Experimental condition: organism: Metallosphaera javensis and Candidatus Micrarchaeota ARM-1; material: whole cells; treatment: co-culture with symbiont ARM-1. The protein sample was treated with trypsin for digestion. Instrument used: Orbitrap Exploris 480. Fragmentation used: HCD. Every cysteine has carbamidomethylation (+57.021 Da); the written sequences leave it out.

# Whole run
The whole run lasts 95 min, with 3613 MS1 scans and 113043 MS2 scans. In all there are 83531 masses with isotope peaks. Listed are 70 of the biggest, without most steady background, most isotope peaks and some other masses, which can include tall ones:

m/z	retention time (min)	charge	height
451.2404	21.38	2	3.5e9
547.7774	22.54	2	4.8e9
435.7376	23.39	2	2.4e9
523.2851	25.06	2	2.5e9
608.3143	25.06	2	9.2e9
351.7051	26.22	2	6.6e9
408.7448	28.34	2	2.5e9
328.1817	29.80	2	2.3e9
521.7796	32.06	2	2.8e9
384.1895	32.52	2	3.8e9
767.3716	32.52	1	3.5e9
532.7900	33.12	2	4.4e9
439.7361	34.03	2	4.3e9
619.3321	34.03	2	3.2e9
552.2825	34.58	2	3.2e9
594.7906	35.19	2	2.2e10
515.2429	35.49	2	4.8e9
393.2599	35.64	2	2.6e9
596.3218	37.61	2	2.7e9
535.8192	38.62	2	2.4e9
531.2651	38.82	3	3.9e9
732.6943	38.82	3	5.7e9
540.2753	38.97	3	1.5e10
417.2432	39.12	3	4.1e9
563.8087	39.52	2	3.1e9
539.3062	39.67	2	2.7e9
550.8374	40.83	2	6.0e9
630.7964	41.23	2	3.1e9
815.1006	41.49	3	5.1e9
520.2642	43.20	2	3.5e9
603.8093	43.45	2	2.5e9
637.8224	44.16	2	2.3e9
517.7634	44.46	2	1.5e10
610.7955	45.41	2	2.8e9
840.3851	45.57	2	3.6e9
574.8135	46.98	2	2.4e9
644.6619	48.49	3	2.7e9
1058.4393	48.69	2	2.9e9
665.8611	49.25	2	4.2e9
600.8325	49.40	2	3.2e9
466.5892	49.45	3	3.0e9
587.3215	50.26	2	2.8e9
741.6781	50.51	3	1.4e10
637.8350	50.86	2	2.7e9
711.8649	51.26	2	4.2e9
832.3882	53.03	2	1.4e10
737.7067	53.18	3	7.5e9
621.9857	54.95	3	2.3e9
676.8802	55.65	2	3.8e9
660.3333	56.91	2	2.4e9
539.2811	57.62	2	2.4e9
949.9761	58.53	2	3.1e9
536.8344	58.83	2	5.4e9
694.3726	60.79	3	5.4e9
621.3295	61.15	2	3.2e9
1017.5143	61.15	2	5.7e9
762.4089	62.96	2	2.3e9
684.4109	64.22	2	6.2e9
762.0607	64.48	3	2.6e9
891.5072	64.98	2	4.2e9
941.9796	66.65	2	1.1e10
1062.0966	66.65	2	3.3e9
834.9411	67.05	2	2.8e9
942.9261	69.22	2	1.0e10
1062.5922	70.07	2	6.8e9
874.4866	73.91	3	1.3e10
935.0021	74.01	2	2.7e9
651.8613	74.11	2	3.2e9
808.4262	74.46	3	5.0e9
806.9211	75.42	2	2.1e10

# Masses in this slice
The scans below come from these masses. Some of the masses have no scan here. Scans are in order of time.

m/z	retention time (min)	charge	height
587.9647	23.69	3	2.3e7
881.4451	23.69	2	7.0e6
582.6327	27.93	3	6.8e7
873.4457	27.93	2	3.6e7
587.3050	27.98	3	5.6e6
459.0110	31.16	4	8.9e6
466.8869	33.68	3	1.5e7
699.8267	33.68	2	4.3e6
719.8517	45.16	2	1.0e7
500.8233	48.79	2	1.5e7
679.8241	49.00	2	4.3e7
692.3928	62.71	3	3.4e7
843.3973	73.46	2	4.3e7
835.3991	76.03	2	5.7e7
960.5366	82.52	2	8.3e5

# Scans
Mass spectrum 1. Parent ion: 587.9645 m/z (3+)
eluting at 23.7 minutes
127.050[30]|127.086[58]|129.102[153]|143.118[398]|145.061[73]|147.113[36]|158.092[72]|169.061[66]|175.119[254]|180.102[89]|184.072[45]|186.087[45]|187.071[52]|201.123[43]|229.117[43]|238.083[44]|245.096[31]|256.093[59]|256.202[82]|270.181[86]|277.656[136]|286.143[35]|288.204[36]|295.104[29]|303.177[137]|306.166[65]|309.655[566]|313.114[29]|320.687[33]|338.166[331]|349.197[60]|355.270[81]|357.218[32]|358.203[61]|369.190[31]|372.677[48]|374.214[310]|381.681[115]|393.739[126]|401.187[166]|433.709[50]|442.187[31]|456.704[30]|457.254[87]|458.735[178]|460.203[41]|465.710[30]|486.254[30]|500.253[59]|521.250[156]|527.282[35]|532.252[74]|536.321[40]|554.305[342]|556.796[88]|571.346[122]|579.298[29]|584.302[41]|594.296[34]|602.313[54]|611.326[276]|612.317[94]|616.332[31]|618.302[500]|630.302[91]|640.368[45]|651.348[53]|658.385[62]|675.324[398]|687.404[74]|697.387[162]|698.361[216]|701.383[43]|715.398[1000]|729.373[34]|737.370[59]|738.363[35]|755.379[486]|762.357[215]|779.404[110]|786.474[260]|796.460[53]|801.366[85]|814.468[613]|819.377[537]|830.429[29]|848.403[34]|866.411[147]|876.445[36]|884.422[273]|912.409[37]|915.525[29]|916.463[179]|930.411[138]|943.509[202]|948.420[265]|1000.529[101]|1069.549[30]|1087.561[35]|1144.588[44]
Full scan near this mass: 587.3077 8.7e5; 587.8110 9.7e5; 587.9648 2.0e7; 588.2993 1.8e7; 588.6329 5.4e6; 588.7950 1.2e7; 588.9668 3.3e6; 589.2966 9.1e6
Candidate peptides:
1. IK[Methyl]VSESGVEGSGPM[Oxidation]AQR - 0.85
2. something else - 0.15
What each peak is: 715.398: b7, 814.468: b8, 309.655: y5^2, 819.377: y8, 618.302: y5, 755.379: y8-CH4SO, 675.324: y6, 554.305: y5-CH4SO, 338.166: y6^2, 374.214: y3, 611.326: y6-CH4SO, 884.422: y9-CH4SO, 948.420: y9, 786.474: a8, 175.119: y1, 698.361: y7-CH4SO, 762.357: y7, 943.509: b9, 401.187: y8-H2O^2, 697.387: b7-H2O, 521.250: y4, 930.411: y9-H2O, 303.177: y2, 277.656: y5-CH4SO^2, 571.346: b5, 381.681: y7^2, 1000.529: b10, 612.317: b13-H2O^2, 457.254: y4-CH4SO, 801.366: y8-H2O, 256.202: b2, 355.270: b3, 687.404: a7, 145.061: int SG, 158.092: y1-NH3, 169.061: int EG-H2O, 306.166: y6-CH4SO^2, 358.203: b7^2, 349.197: b7-H2O^2, 796.460: b8-H2O, 187.071: int EG, 372.677: y7-H2O^2, 640.368: b6-H2O, 1144.588: b12, 229.117: int VE, 201.123: int VE-CO, 1087.561: b11, 320.687: b6-H2O^2, 245.096: int PM[Oxidation], 1069.549: b11-H2O, 127.050: int SG-H2O, 465.710: y9-H2O^2

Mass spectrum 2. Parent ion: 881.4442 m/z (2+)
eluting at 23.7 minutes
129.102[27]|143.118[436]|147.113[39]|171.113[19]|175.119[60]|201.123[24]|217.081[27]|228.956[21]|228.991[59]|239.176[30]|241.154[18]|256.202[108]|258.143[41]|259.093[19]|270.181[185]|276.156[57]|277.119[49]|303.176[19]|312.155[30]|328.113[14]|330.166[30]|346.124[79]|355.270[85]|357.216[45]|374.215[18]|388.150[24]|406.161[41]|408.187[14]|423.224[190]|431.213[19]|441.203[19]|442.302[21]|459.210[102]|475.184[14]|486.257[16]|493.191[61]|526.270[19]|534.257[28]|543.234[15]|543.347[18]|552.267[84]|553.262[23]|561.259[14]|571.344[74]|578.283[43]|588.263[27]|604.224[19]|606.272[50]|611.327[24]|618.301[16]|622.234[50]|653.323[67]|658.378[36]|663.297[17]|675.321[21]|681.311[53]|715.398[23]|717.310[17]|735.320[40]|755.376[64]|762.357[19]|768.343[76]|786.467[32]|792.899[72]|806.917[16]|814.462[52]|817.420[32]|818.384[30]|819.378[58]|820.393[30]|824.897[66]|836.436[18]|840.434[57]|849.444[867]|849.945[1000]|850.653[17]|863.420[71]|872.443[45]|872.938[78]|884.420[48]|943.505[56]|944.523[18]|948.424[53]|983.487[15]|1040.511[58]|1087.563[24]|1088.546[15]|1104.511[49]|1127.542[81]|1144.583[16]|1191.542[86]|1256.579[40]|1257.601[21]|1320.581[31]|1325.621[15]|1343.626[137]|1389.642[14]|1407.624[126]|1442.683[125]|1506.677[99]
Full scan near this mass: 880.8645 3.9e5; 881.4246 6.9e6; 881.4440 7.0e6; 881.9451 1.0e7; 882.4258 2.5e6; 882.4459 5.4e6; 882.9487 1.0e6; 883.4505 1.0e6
Same neutral mass as scan 1, at another charge and at about the same time. The peaks in common include that scan's y1, y2, y3, y5, y6, y7, y8 and y9.
Candidate peptides:
1. IK[Methyl]VSESGVEGSGPM[Oxidation]AQR - 0.85
2. something else - 0.15
What each peak is: 849.945: p-CH4SO^2+i, 849.444: p-CH4SO^2, 1343.626: y14-CH4SO, 1407.624: y14, 1442.683: b15-NH3, 256.202: b2, 1506.677: y15, 1191.542: y12, 355.270: b3, 1127.542: y12-CH4SO, 872.938: p-NH3^2, 571.344: b5, 792.899: y16-CH4SO^2, 824.897: y16^2, 755.376: y8-CH4SO, 175.119: y1, 819.378: y8, 1040.511: y11-CH4SO, 943.505: b9, 948.424: y9, 814.462: b8, 1104.511: y11, 884.420: y9-CH4SO, 872.443: p-H2O^2, 1256.579: y13-CH4SO, 658.378: b6, 786.467: a8, 1320.581: y13, 239.176: b2-NH3, 1087.563: b11, 611.327: y6-CH4SO, 715.398: b7, 442.302: b4, 675.321: y6, 303.176: y2, 762.357: y7, 374.215: y3, 543.347: a5, 618.301: y5, 1144.583: b12, 983.487: y10-CH4SO

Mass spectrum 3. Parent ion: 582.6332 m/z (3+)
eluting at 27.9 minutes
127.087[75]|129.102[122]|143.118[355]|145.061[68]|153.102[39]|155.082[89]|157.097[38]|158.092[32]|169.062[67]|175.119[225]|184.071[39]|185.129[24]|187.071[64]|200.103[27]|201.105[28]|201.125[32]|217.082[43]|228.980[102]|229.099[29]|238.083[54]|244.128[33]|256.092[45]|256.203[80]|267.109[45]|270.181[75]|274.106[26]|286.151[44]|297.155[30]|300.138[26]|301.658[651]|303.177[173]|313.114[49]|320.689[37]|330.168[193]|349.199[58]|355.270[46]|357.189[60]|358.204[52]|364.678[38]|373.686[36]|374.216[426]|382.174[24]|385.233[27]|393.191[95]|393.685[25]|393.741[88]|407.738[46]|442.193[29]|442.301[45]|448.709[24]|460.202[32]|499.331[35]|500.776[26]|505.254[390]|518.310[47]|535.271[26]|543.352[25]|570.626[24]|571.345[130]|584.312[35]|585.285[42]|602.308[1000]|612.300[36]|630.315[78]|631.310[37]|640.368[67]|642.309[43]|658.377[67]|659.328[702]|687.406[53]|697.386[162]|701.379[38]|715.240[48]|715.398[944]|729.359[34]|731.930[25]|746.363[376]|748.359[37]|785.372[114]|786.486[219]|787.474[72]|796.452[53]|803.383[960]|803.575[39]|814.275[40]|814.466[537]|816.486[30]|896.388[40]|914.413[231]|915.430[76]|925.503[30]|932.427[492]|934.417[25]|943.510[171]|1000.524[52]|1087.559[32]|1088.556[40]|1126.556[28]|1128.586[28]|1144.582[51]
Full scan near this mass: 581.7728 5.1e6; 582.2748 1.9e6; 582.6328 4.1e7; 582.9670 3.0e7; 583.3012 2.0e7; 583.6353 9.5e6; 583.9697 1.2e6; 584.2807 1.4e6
Compared with scan 1, the neutral mass is about 15.99 Da lighter. Shared peaks include scan 1's b8, b9, b10, b11, b12, y1, y2 and y3. Shifted by that mass, divided by the ion's charge: that scan's y4 to 505.254, y5 to 602.308, y5^2 to 301.658, y6 to 659.328, y6^2 to 330.168.
Candidate peptides:
1. IK[Methyl]VSESGVEGSGPMAQR - 0.80
2. K[Methyl]IVSESGVEGSGPMAQR - 0.05
These differ by one swap of neighbours.
What each peak is for the leading candidate: 602.308: y5, 803.383: y8, 715.398: b7, 659.328: y6, 301.658: y5^2, 814.466: b8, 932.427: y9, 374.216: y3, 505.254: y4, 746.363: y7, 914.413: y9-H2O, 175.119: y1, 330.168: y6^2, 303.177: y2, 943.510: b9, 697.386: b7-H2O, 571.345: b5, 129.102: int GV-CO, 785.372: y8-H2O, 393.191: y8-H2O^2, 155.082: int GP, 256.203: b2, 127.087: int GP-CO, 145.061: int SG, 658.377: b6, 640.368: b6-H2O, 169.062: int EG-H2O, 187.071: int EG, 357.189: y3-NH3, 349.199: b7-H2O^2, 796.452: b8-H2O, 687.406: a7, 1000.524: b10, 358.204: b7^2, 1144.582: b12, 407.738: b8^2, 355.270: b3, 442.301: b4, 286.151: y2-NH3, 217.082: int SE, 642.309: y6-NH3, 585.285: y5-NH3, 1088.556: b11+i, 157.097: int GV, 364.678: y7-H2O^2, 320.689: b6-H2O^2, 373.686: y7^2, 244.128: int SGV, 1087.559: b11, 158.092: y1-NH3, 925.503: b9-H2O, 229.099: int PM, 201.105: int PM-CO, 200.103: int AQ, 300.138: int PMA, 543.352: a5, 393.685: y8-NH3^2

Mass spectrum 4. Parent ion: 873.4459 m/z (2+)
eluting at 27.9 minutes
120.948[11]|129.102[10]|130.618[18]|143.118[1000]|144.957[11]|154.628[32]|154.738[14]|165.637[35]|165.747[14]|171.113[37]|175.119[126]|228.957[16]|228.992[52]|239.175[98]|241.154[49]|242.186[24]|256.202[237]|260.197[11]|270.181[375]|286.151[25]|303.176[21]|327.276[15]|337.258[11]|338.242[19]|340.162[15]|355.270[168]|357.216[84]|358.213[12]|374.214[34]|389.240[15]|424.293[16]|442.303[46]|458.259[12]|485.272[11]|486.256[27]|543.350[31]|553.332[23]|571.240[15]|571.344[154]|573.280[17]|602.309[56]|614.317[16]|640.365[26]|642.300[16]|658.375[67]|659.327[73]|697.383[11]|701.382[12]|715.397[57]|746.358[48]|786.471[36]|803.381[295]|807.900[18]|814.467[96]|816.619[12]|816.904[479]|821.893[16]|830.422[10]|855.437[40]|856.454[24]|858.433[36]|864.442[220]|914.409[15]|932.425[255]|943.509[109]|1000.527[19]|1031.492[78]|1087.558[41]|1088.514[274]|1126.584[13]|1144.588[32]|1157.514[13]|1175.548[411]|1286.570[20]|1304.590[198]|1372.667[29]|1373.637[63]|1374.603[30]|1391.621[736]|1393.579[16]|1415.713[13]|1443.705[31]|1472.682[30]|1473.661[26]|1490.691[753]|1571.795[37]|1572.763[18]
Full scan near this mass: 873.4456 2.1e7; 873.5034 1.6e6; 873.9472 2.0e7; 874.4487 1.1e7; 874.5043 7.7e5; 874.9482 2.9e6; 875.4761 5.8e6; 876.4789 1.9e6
Relative to scan 1, the neutral mass is about 15.99 Da lighter. Recurring here: scan 1's b8, b9, b10, b11, b12, y1, y2 and y3. Shifted by that mass: that scan's y5 to 602.309, y6 to 659.327, y7 to 746.358, y8 to 803.381, y9 to 932.425.
Candidate peptides:
1. IK[Methyl]VSESGVEGSGPMAQR - 0.90
What each peak is: 1490.691: y15, 1391.621: y14, 816.904: y16^2, 1175.548: y12, 803.381: y8, 1088.514: y11, 932.425: y9, 256.202: b2, 864.442: p-H2O^2, 1304.590: y13, 355.270: b3, 571.344: b5, 175.119: y1, 943.509: b9, 239.175: b2-NH3, 814.467: b8, 1031.492: y10, 659.327: y6, 658.375: b6, 715.397: b7, 602.309: y5, 746.358: y7, 442.303: b4, 1087.558: b11, 786.471: a8, 374.214: y3, 1144.588: b12, 1443.705: b15, 543.350: a5, 1472.682: y15-H2O, 1374.603: y14-NH3, 1372.667: b14, 1473.661: y15-NH3, 640.365: b6-H2O, 286.151: y2-NH3, 242.186: int K[Methyl]V, 553.332: b5-H2O, 303.176: y2, 1286.570: y13-H2O, 1000.527: b10, 338.242: b3-NH3, 807.900: y16-H2O^2, 642.300: y6-NH3, 424.293: b4-H2O, 914.409: y9-H2O, 327.276: a3, 1415.713: a15, 458.259: int K[Methyl]VSE, 337.258: b3-H2O, 697.383: b7-H2O

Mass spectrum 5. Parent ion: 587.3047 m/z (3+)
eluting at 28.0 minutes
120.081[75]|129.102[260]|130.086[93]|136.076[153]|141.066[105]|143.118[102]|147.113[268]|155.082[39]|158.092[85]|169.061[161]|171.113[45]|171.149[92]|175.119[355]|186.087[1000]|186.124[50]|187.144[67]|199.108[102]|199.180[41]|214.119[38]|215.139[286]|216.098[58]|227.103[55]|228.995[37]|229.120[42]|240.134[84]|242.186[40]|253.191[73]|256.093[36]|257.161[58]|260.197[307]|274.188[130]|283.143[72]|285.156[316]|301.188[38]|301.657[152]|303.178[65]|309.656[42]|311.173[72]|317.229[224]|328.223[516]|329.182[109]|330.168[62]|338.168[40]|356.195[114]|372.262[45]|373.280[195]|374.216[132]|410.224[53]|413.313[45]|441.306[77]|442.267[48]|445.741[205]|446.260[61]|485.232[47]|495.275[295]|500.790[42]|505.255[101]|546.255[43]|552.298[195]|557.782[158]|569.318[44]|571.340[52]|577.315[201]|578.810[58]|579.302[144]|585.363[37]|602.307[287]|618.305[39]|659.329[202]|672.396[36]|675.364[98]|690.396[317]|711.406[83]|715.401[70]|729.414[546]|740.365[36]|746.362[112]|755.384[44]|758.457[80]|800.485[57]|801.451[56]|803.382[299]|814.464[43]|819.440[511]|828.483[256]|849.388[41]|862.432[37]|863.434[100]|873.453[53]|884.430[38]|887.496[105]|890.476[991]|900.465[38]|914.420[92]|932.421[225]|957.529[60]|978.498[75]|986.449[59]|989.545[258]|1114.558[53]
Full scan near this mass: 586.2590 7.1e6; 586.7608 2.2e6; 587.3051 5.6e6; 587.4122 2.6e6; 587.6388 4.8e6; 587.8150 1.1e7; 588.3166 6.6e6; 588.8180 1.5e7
Candidate peptides:
1. IK[Methyl]VSE[Methyl]SGVEGSGPMAQR - 0.40
2. something else - 0.60
What each peak is: 729.414: b7, 175.119: y1, 803.382: y8, 602.307: y5, 828.483: b8, 932.421: y9, 659.329: y6, 301.657: y5^2, 374.216: y3, 746.362: y7, 505.255: y4, 914.420: y9-H2O, 158.092: y1-NH3, 711.406: b7-H2O, 303.178: y2, 330.168: y6^2, 957.529: b9, 800.485: a8, 585.363: b5, 672.396: b6

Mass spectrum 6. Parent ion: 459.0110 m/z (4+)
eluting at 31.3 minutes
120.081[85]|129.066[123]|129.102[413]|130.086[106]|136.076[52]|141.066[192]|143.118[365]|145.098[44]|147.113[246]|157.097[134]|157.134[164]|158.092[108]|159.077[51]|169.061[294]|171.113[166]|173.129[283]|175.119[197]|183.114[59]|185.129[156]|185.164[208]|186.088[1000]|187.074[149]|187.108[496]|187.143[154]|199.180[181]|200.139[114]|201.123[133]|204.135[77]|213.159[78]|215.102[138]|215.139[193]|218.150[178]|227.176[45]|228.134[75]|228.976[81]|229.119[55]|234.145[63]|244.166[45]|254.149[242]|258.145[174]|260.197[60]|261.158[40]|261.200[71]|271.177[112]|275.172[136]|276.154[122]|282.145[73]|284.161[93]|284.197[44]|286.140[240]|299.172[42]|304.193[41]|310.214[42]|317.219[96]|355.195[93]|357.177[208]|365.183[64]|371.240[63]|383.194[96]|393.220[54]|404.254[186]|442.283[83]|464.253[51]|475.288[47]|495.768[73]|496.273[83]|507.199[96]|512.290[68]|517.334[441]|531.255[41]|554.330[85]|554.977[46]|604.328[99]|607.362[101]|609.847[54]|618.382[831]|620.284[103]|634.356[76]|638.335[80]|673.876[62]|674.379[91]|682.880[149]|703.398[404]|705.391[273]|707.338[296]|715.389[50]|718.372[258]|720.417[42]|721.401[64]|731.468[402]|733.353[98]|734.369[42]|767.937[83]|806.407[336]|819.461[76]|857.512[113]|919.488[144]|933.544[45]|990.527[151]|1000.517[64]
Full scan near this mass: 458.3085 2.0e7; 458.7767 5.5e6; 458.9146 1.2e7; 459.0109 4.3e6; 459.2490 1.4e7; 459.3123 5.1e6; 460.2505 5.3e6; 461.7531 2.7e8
Candidate peptides: not identified

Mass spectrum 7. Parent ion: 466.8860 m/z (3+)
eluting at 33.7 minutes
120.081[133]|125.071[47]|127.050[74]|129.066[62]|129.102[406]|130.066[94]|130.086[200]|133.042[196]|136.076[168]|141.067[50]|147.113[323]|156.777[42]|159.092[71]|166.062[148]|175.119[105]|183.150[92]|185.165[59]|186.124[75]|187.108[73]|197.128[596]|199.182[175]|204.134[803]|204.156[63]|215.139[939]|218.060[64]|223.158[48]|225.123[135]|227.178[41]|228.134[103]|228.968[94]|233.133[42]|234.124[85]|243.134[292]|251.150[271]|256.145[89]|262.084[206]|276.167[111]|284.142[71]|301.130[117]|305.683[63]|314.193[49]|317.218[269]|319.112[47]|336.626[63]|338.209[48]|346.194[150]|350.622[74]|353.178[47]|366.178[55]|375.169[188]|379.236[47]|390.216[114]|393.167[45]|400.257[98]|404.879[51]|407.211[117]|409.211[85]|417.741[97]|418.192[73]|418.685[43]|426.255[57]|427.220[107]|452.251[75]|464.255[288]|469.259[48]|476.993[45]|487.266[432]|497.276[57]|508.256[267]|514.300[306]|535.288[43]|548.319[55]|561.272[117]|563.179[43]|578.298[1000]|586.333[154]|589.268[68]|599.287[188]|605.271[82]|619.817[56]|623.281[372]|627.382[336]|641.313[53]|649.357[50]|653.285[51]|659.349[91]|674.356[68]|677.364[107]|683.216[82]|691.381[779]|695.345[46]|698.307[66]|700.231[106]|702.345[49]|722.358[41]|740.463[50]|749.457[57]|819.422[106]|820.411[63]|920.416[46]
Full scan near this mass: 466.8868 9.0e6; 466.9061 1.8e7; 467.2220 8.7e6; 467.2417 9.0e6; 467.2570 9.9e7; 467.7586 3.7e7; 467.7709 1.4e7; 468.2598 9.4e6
Candidate peptides:
1. CGTEDHIVPWGK - 0.99
What each peak is: 204.134: y2, 487.266: y4, 129.102: y1-H2O, 147.113: y1, 130.086: y1-NH3, 133.042: a1, 586.333: y5, 390.216: y3, 700.231: b6, 186.124: y2-H2O, 350.622: b6^2, 187.108: y2-NH3, 159.092: imm W, 589.268: b10-H2O^2, 218.060: b2, 619.817: y11^2, 469.259: y4-H2O, 319.112: b3, 563.179: b5

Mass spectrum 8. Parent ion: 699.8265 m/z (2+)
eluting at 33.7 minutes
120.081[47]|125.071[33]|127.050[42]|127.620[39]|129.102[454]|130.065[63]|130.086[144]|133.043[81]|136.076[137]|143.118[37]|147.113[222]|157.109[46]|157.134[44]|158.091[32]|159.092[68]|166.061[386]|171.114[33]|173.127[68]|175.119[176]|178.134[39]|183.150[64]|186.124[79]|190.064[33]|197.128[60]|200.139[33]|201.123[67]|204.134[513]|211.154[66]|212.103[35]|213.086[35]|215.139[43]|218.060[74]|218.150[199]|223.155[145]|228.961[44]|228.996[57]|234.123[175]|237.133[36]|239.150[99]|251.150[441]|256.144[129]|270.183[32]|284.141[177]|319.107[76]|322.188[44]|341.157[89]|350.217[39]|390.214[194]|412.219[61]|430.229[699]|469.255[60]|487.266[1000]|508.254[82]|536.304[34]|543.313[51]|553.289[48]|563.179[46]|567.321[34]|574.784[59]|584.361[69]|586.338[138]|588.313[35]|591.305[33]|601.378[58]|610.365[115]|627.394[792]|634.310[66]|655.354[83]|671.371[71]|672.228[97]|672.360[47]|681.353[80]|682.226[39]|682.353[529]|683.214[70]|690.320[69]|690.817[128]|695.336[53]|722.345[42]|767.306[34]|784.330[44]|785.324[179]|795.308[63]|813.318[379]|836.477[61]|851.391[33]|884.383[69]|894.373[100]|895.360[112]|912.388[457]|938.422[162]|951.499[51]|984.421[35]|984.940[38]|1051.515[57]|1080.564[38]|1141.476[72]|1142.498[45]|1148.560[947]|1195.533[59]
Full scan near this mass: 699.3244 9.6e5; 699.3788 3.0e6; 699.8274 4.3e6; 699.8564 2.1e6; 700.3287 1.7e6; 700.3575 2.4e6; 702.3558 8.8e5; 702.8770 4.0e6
The same neutral mass as scan 7, in a different charge state and at about the same time. Shared peaks include scan 7's b2, b3, b5, y1, y2, y3, y4 and y5.
Candidate peptides:
1. CGTEDHIVPWGK - 0.99
What each peak is: 487.266: y4, 204.134: y2, 912.388: b8, 129.102: y1-H2O, 813.318: b7, 147.113: y1, 390.214: y3, 785.324: a7, 130.086: y1-NH3, 586.338: y5, 690.817: p-H2O^2, 894.373: b8-H2O, 133.043: a1, 186.124: y2-H2O, 319.107: b3, 218.060: b2, 159.092: imm W, 795.308: b7-H2O, 836.477: y7, 469.255: y4-H2O, 1195.533: b10, 951.499: y8, 563.179: b5, 350.217: y6^2, 682.226: b6-H2O, 1080.564: y9, 190.064: a2, 591.305: y10^2
Probably co-isolated: IHPLSEVDTMTR [z=2] - 175.119: y1, 251.150: b2, 508.254: y4, 851.391: y7, 938.422: y8, 1051.515: y9, 1148.560: y10

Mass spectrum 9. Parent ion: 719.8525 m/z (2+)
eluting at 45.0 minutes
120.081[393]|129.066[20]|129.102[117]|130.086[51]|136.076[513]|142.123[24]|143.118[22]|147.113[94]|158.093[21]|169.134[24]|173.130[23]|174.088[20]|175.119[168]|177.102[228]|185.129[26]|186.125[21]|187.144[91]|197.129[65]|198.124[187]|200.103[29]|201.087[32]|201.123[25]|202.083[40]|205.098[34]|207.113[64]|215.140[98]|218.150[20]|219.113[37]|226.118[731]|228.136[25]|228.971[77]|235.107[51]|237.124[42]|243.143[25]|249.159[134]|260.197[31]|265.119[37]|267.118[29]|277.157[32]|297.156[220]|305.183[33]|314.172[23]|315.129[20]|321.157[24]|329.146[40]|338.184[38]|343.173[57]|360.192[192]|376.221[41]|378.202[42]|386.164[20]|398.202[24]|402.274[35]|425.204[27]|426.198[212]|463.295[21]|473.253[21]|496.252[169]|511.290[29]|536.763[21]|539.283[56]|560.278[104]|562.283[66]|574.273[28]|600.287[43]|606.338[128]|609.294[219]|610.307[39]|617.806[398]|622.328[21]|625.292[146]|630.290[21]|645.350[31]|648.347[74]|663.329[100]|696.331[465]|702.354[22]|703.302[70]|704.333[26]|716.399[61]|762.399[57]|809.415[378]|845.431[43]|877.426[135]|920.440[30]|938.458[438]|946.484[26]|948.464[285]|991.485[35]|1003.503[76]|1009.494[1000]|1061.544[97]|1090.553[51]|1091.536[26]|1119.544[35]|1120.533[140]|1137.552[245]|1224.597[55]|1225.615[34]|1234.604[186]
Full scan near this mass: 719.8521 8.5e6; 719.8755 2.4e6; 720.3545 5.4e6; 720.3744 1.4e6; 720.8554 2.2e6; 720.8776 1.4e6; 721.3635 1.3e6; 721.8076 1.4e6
Candidate peptides:
1. GFPQAEIAESAYR - 0.99
What each peak is: 1009.494: y9, 226.118: int PQ, 136.076: imm Y, 696.331: y6, 938.458: y8, 617.806: y11^2, 120.081: imm F, 809.415: y7, 1137.552: y10, 177.102: a2, 297.156: int PQA, 609.294: y11-NH3^2, 426.198: int PQAE, 198.124: int PQ-CO, 1234.604: y11, 496.252: y4, 175.119: y1, 625.292: y5, 1120.533: y10-NH3, 560.278: y10-H2O^2, 207.113: int AY-CO, 539.283: int PQAEI, 235.107: int AY, 329.146: int QAE, 338.184: y2, 991.485: y9-H2O, 1119.544: y10-H2O, 205.098: b2, 201.087: int AE, 920.440: y8-H2O, 200.103: int QA, 185.129: int IA, 321.157: y2-NH3, 314.172: int AEI, 158.093: y1-NH3, 630.290: b6

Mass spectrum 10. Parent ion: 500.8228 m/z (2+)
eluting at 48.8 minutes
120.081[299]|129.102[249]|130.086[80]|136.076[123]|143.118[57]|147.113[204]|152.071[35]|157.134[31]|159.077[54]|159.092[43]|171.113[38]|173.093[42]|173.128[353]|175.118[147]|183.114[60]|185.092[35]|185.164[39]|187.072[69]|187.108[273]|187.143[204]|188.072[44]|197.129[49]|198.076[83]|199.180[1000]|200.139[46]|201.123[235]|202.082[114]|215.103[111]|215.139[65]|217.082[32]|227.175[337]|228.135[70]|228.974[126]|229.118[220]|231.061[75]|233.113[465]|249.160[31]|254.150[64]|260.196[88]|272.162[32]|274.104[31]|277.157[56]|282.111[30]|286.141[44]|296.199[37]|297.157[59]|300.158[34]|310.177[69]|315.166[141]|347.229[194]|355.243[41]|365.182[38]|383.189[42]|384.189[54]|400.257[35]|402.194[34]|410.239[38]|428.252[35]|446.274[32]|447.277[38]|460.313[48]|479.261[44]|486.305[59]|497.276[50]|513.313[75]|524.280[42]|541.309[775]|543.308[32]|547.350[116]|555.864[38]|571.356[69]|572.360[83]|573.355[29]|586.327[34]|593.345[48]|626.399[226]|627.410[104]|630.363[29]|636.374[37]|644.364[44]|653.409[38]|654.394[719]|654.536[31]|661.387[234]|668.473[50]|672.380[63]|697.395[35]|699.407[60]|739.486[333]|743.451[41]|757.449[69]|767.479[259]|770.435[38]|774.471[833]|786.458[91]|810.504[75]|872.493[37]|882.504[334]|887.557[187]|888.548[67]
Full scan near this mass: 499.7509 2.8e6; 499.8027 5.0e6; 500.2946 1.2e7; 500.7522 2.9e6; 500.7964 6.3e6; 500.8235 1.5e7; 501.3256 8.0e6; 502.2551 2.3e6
Candidate peptides:
1. IILNSISLK - 0.99
What each peak is: 199.180: a2, 774.471: y7, 227.175: b2, 129.102: y1-H2O, 661.387: y6, 147.113: y1, 347.229: y3, 887.557: y8, 315.166: int LNS, 547.350: y5, 260.196: y2, 130.086: y1-NH3, 757.449: y7-NH3, 297.157: int LNS-H2O, 460.313: y4, 644.364: y6-NH3, 428.252: int ILNS

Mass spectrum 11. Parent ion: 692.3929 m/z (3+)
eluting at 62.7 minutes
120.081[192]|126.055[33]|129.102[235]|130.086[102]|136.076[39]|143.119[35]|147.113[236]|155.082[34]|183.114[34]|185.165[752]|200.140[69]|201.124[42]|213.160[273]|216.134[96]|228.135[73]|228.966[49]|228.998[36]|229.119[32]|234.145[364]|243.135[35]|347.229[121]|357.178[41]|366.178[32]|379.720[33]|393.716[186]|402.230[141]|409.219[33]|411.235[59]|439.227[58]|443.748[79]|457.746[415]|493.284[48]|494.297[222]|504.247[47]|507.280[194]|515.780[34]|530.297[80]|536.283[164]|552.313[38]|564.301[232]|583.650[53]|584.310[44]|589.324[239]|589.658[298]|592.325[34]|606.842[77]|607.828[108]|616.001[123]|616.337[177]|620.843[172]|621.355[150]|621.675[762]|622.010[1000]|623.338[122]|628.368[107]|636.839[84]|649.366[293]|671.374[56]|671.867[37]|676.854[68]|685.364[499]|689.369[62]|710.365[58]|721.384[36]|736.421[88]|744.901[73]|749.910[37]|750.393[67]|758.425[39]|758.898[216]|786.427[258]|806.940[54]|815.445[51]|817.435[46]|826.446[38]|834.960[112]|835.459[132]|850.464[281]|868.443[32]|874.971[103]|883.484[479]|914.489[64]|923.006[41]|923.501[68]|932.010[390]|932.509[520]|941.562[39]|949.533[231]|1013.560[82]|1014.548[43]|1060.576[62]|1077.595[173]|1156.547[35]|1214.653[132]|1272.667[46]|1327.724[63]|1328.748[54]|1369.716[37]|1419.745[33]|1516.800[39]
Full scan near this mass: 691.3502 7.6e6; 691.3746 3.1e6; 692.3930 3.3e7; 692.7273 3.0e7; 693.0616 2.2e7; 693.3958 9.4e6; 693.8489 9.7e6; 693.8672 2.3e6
Candidate peptides:
1. IVPPGNGIIHQVNLEFLSK - 0.99
What each peak is: 622.010: y17^3+i, 621.675: y17^3, 185.165: a2, 932.509: y8-NH3, 883.484: y16^2, 932.010: y17^2, 234.145: y2, 589.658: y16^3+i, 850.464: y7, 213.160: b2, 589.324: y16^3, 147.113: y1, 129.102: y1-H2O, 949.533: y8, 494.297: y4, 120.081: imm F, 1077.595: y9, 536.283: int PPGNGI, 835.459: y15^2+i, 1214.653: y10, 623.338: y5, 347.229: y3, 834.960: y15^2, 607.828: y10^2, 874.971: y16-NH3^2, 130.086: y1-NH3, 216.134: y2-H2O, 736.421: y6, 530.297: y9-H2O^2, 923.501: y17-NH3^2, 1060.576: y9-NH3, 439.227: int PGNGI, 504.247: int NLEF, 923.006: y17-H2O^2, 357.178: int NLE, 552.313: int PGNGII, 826.446: y15-NH3^2, 366.178: int PPGN

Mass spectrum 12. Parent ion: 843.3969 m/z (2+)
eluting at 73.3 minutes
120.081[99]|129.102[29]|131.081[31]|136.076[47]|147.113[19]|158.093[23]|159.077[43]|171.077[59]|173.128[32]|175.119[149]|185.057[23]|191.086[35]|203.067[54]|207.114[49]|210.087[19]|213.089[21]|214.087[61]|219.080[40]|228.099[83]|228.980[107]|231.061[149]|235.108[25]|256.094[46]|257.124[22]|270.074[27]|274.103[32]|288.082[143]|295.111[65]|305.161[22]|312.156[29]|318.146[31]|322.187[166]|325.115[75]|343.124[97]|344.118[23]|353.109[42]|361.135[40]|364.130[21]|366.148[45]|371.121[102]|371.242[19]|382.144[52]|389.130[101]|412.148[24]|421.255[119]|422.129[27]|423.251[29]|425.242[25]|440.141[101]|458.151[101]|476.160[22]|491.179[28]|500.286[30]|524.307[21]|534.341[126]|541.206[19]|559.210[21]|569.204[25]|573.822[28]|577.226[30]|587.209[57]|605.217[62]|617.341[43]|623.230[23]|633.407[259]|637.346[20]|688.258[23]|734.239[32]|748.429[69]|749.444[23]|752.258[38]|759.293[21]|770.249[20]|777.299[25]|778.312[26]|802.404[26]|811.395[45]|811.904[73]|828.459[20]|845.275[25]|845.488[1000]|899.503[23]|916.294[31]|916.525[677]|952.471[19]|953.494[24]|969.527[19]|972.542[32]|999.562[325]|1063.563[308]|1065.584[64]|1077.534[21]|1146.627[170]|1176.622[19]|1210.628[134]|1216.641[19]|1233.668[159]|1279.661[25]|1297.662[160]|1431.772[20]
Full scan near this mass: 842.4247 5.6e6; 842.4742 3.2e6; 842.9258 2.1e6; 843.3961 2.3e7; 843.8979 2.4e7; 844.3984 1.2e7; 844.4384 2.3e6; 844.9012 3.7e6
Candidate peptides:
1. EDGSSFM[Oxidation]APDVLVFR - 0.99
What each peak is: 845.488: y7, 916.525: y8, 999.562: y9-CH4SO, 1063.563: y9, 633.407: y5, 1146.627: y10-CH4SO, 322.187: y2, 1297.662: y11, 1233.668: y11-CH4SO, 175.119: y1, 1210.628: y10, 534.341: y4, 421.255: y3, 371.121: b4-H2O, 458.151: b5-H2O, 389.130: b4, 120.081: imm F, 811.904: p-CH4SO^2+i, 748.429: y6, 295.111: int FM[Oxidation], 605.217: b6-H2O, 382.144: int SFM[Oxidation], 207.114: int SF-CO, 366.148: int FM[Oxidation]A, 811.395: p-CH4SO^2, 361.135: a4, 219.080: int M[Oxidation]A, 752.258: b7-H2O, 191.086: int M[Oxidation]A-CO, 274.103: a3, 423.251: y7^2, 312.156: int PDV, 425.242: int PDVL, 1279.661: y11-H2O, 235.108: int SF, 158.093: y1-NH3, 899.503: y8-NH3, 623.230: b6, 476.160: b5, 305.161: y2-NH3, 524.307: int PDVLV, 213.089: int PD, 364.130: int SFM[Oxidation]-H2O, 828.459: y7-NH3

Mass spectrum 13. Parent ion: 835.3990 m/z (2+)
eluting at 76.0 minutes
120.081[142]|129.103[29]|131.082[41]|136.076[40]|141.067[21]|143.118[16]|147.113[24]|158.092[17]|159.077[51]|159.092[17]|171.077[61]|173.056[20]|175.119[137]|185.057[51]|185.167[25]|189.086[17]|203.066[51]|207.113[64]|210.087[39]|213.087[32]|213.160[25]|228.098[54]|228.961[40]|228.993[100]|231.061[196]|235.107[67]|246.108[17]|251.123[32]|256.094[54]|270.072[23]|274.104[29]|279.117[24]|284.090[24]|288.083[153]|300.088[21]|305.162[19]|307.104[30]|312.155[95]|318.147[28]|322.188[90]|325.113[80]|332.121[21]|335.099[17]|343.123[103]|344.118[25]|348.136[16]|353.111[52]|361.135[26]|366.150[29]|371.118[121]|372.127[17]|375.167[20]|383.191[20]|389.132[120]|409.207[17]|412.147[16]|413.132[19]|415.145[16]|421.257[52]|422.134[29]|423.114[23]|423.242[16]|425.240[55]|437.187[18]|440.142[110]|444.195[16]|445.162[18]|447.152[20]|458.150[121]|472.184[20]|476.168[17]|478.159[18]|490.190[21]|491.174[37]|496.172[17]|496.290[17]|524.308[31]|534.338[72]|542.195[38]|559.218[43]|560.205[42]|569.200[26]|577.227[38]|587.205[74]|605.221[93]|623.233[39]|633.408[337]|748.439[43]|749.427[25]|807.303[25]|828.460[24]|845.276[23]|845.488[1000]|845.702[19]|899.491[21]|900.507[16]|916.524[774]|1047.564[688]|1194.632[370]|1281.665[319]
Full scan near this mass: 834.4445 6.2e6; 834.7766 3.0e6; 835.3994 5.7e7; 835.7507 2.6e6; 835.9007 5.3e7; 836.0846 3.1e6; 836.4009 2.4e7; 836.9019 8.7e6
Compared with scan 12, the neutral mass is about 16.00 Da lighter. Recurring here: that scan's y2, y3, y4, y5, y6, y7, y7^2 and y8. Shifted by that mass: scan 12's y9 to 1047.564, y10 to 1194.632, y11 to 1281.665.
Candidate peptides:
1. EDGSSFMAPDVLVFR - 0.99
What each peak is: 845.488: y7, 916.524: y8, 1047.564: y9, 1194.632: y10, 633.408: y5, 1281.665: y11, 120.081: imm F, 175.119: y1, 458.150: b5-H2O, 371.118: b4-H2O, 389.132: b4, 312.155: int PDV, 605.221: b6-H2O, 322.188: y2, 534.338: y4, 235.107: int SF, 207.113: int SF-CO, 425.240: int PDVL, 421.257: y3, 748.439: y6, 623.233: b6, 251.123: int FM-CO, 213.087: int PD, 524.308: int PDVLV, 274.104: a3, 366.150: int SFM, 361.135: a4, 185.167: int VL-CO, 213.160: int VL, 807.303: b8-H2O, 828.460: y7-NH3, 279.117: int FM, 284.090: b3-H2O, 899.491: y8-NH3, 173.056: int DG, 383.191: int APDV, 305.162: y2-NH3, 437.187: int SFMA, 476.168: b5, 158.092: y1-NH3, 348.136: int SFM-H2O, 423.242: y7^2

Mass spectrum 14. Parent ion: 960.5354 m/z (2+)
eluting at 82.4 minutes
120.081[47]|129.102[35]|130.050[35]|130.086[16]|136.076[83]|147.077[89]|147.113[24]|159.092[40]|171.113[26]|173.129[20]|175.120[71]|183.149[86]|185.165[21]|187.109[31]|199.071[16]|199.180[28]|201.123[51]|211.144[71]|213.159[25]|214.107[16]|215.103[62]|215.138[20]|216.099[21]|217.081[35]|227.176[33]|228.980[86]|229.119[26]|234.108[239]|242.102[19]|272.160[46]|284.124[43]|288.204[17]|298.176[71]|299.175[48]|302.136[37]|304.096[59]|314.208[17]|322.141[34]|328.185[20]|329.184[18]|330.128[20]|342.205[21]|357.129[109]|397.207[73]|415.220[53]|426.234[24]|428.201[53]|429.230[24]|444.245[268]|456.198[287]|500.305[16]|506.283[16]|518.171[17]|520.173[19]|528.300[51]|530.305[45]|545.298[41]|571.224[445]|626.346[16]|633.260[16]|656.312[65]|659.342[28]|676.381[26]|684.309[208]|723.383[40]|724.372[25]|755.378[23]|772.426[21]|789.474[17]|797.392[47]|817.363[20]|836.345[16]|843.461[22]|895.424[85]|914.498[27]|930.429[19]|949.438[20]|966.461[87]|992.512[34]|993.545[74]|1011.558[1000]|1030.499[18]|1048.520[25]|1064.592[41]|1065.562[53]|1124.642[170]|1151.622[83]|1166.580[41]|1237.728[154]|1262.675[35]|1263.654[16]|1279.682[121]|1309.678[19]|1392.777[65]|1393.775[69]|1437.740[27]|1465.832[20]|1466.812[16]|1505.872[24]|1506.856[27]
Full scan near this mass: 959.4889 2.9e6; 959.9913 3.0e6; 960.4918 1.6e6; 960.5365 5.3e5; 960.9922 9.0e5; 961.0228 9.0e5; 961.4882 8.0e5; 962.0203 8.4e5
Candidate peptides:
1. DVSLLIQSAGFLSVMLAR - 0.98
What each peak is: 1279.682: y12, 1151.622: y11, 993.545: y9, 397.207: b4-H2O, 175.120: y1, 1393.775: y13+i, 1392.777: y13, 215.103: b2, 415.220: b4, 528.300: b5, 120.081: imm F, 284.124: b3-H2O, 1064.592: y10, 302.136: b3, 1262.675: y12-NH3, 187.109: a2, 676.381: y6, 1505.872: y14, 789.474: y7

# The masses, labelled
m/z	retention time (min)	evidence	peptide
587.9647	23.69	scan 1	IK[Methyl]VSESGVEGSGPM[Oxidation]AQR
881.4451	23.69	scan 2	IK[Methyl]VSESGVEGSGPM[Oxidation]AQR
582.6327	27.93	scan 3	IK[Methyl]VSESGVEGSGPMAQR (uncertain)
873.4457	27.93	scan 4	IK[Methyl]VSESGVEGSGPMAQR
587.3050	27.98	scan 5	IK[Methyl]VSE[Methyl]SGVEGSGPMAQR (only a guess)
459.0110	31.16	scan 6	no label
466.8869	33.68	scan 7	CGTEDHIVPWGK
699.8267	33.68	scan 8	CGTEDHIVPWGK
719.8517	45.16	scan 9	GFPQAEIAESAYR
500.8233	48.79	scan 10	IILNSISLK
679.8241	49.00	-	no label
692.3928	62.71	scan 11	IVPPGNGIIHQVNLEFLSK
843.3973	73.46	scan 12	EDGSSFM[Oxidation]APDVLVFR
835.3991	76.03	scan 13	EDGSSFMAPDVLVFR
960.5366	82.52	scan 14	DVSLLIQSAGFLSVMLAR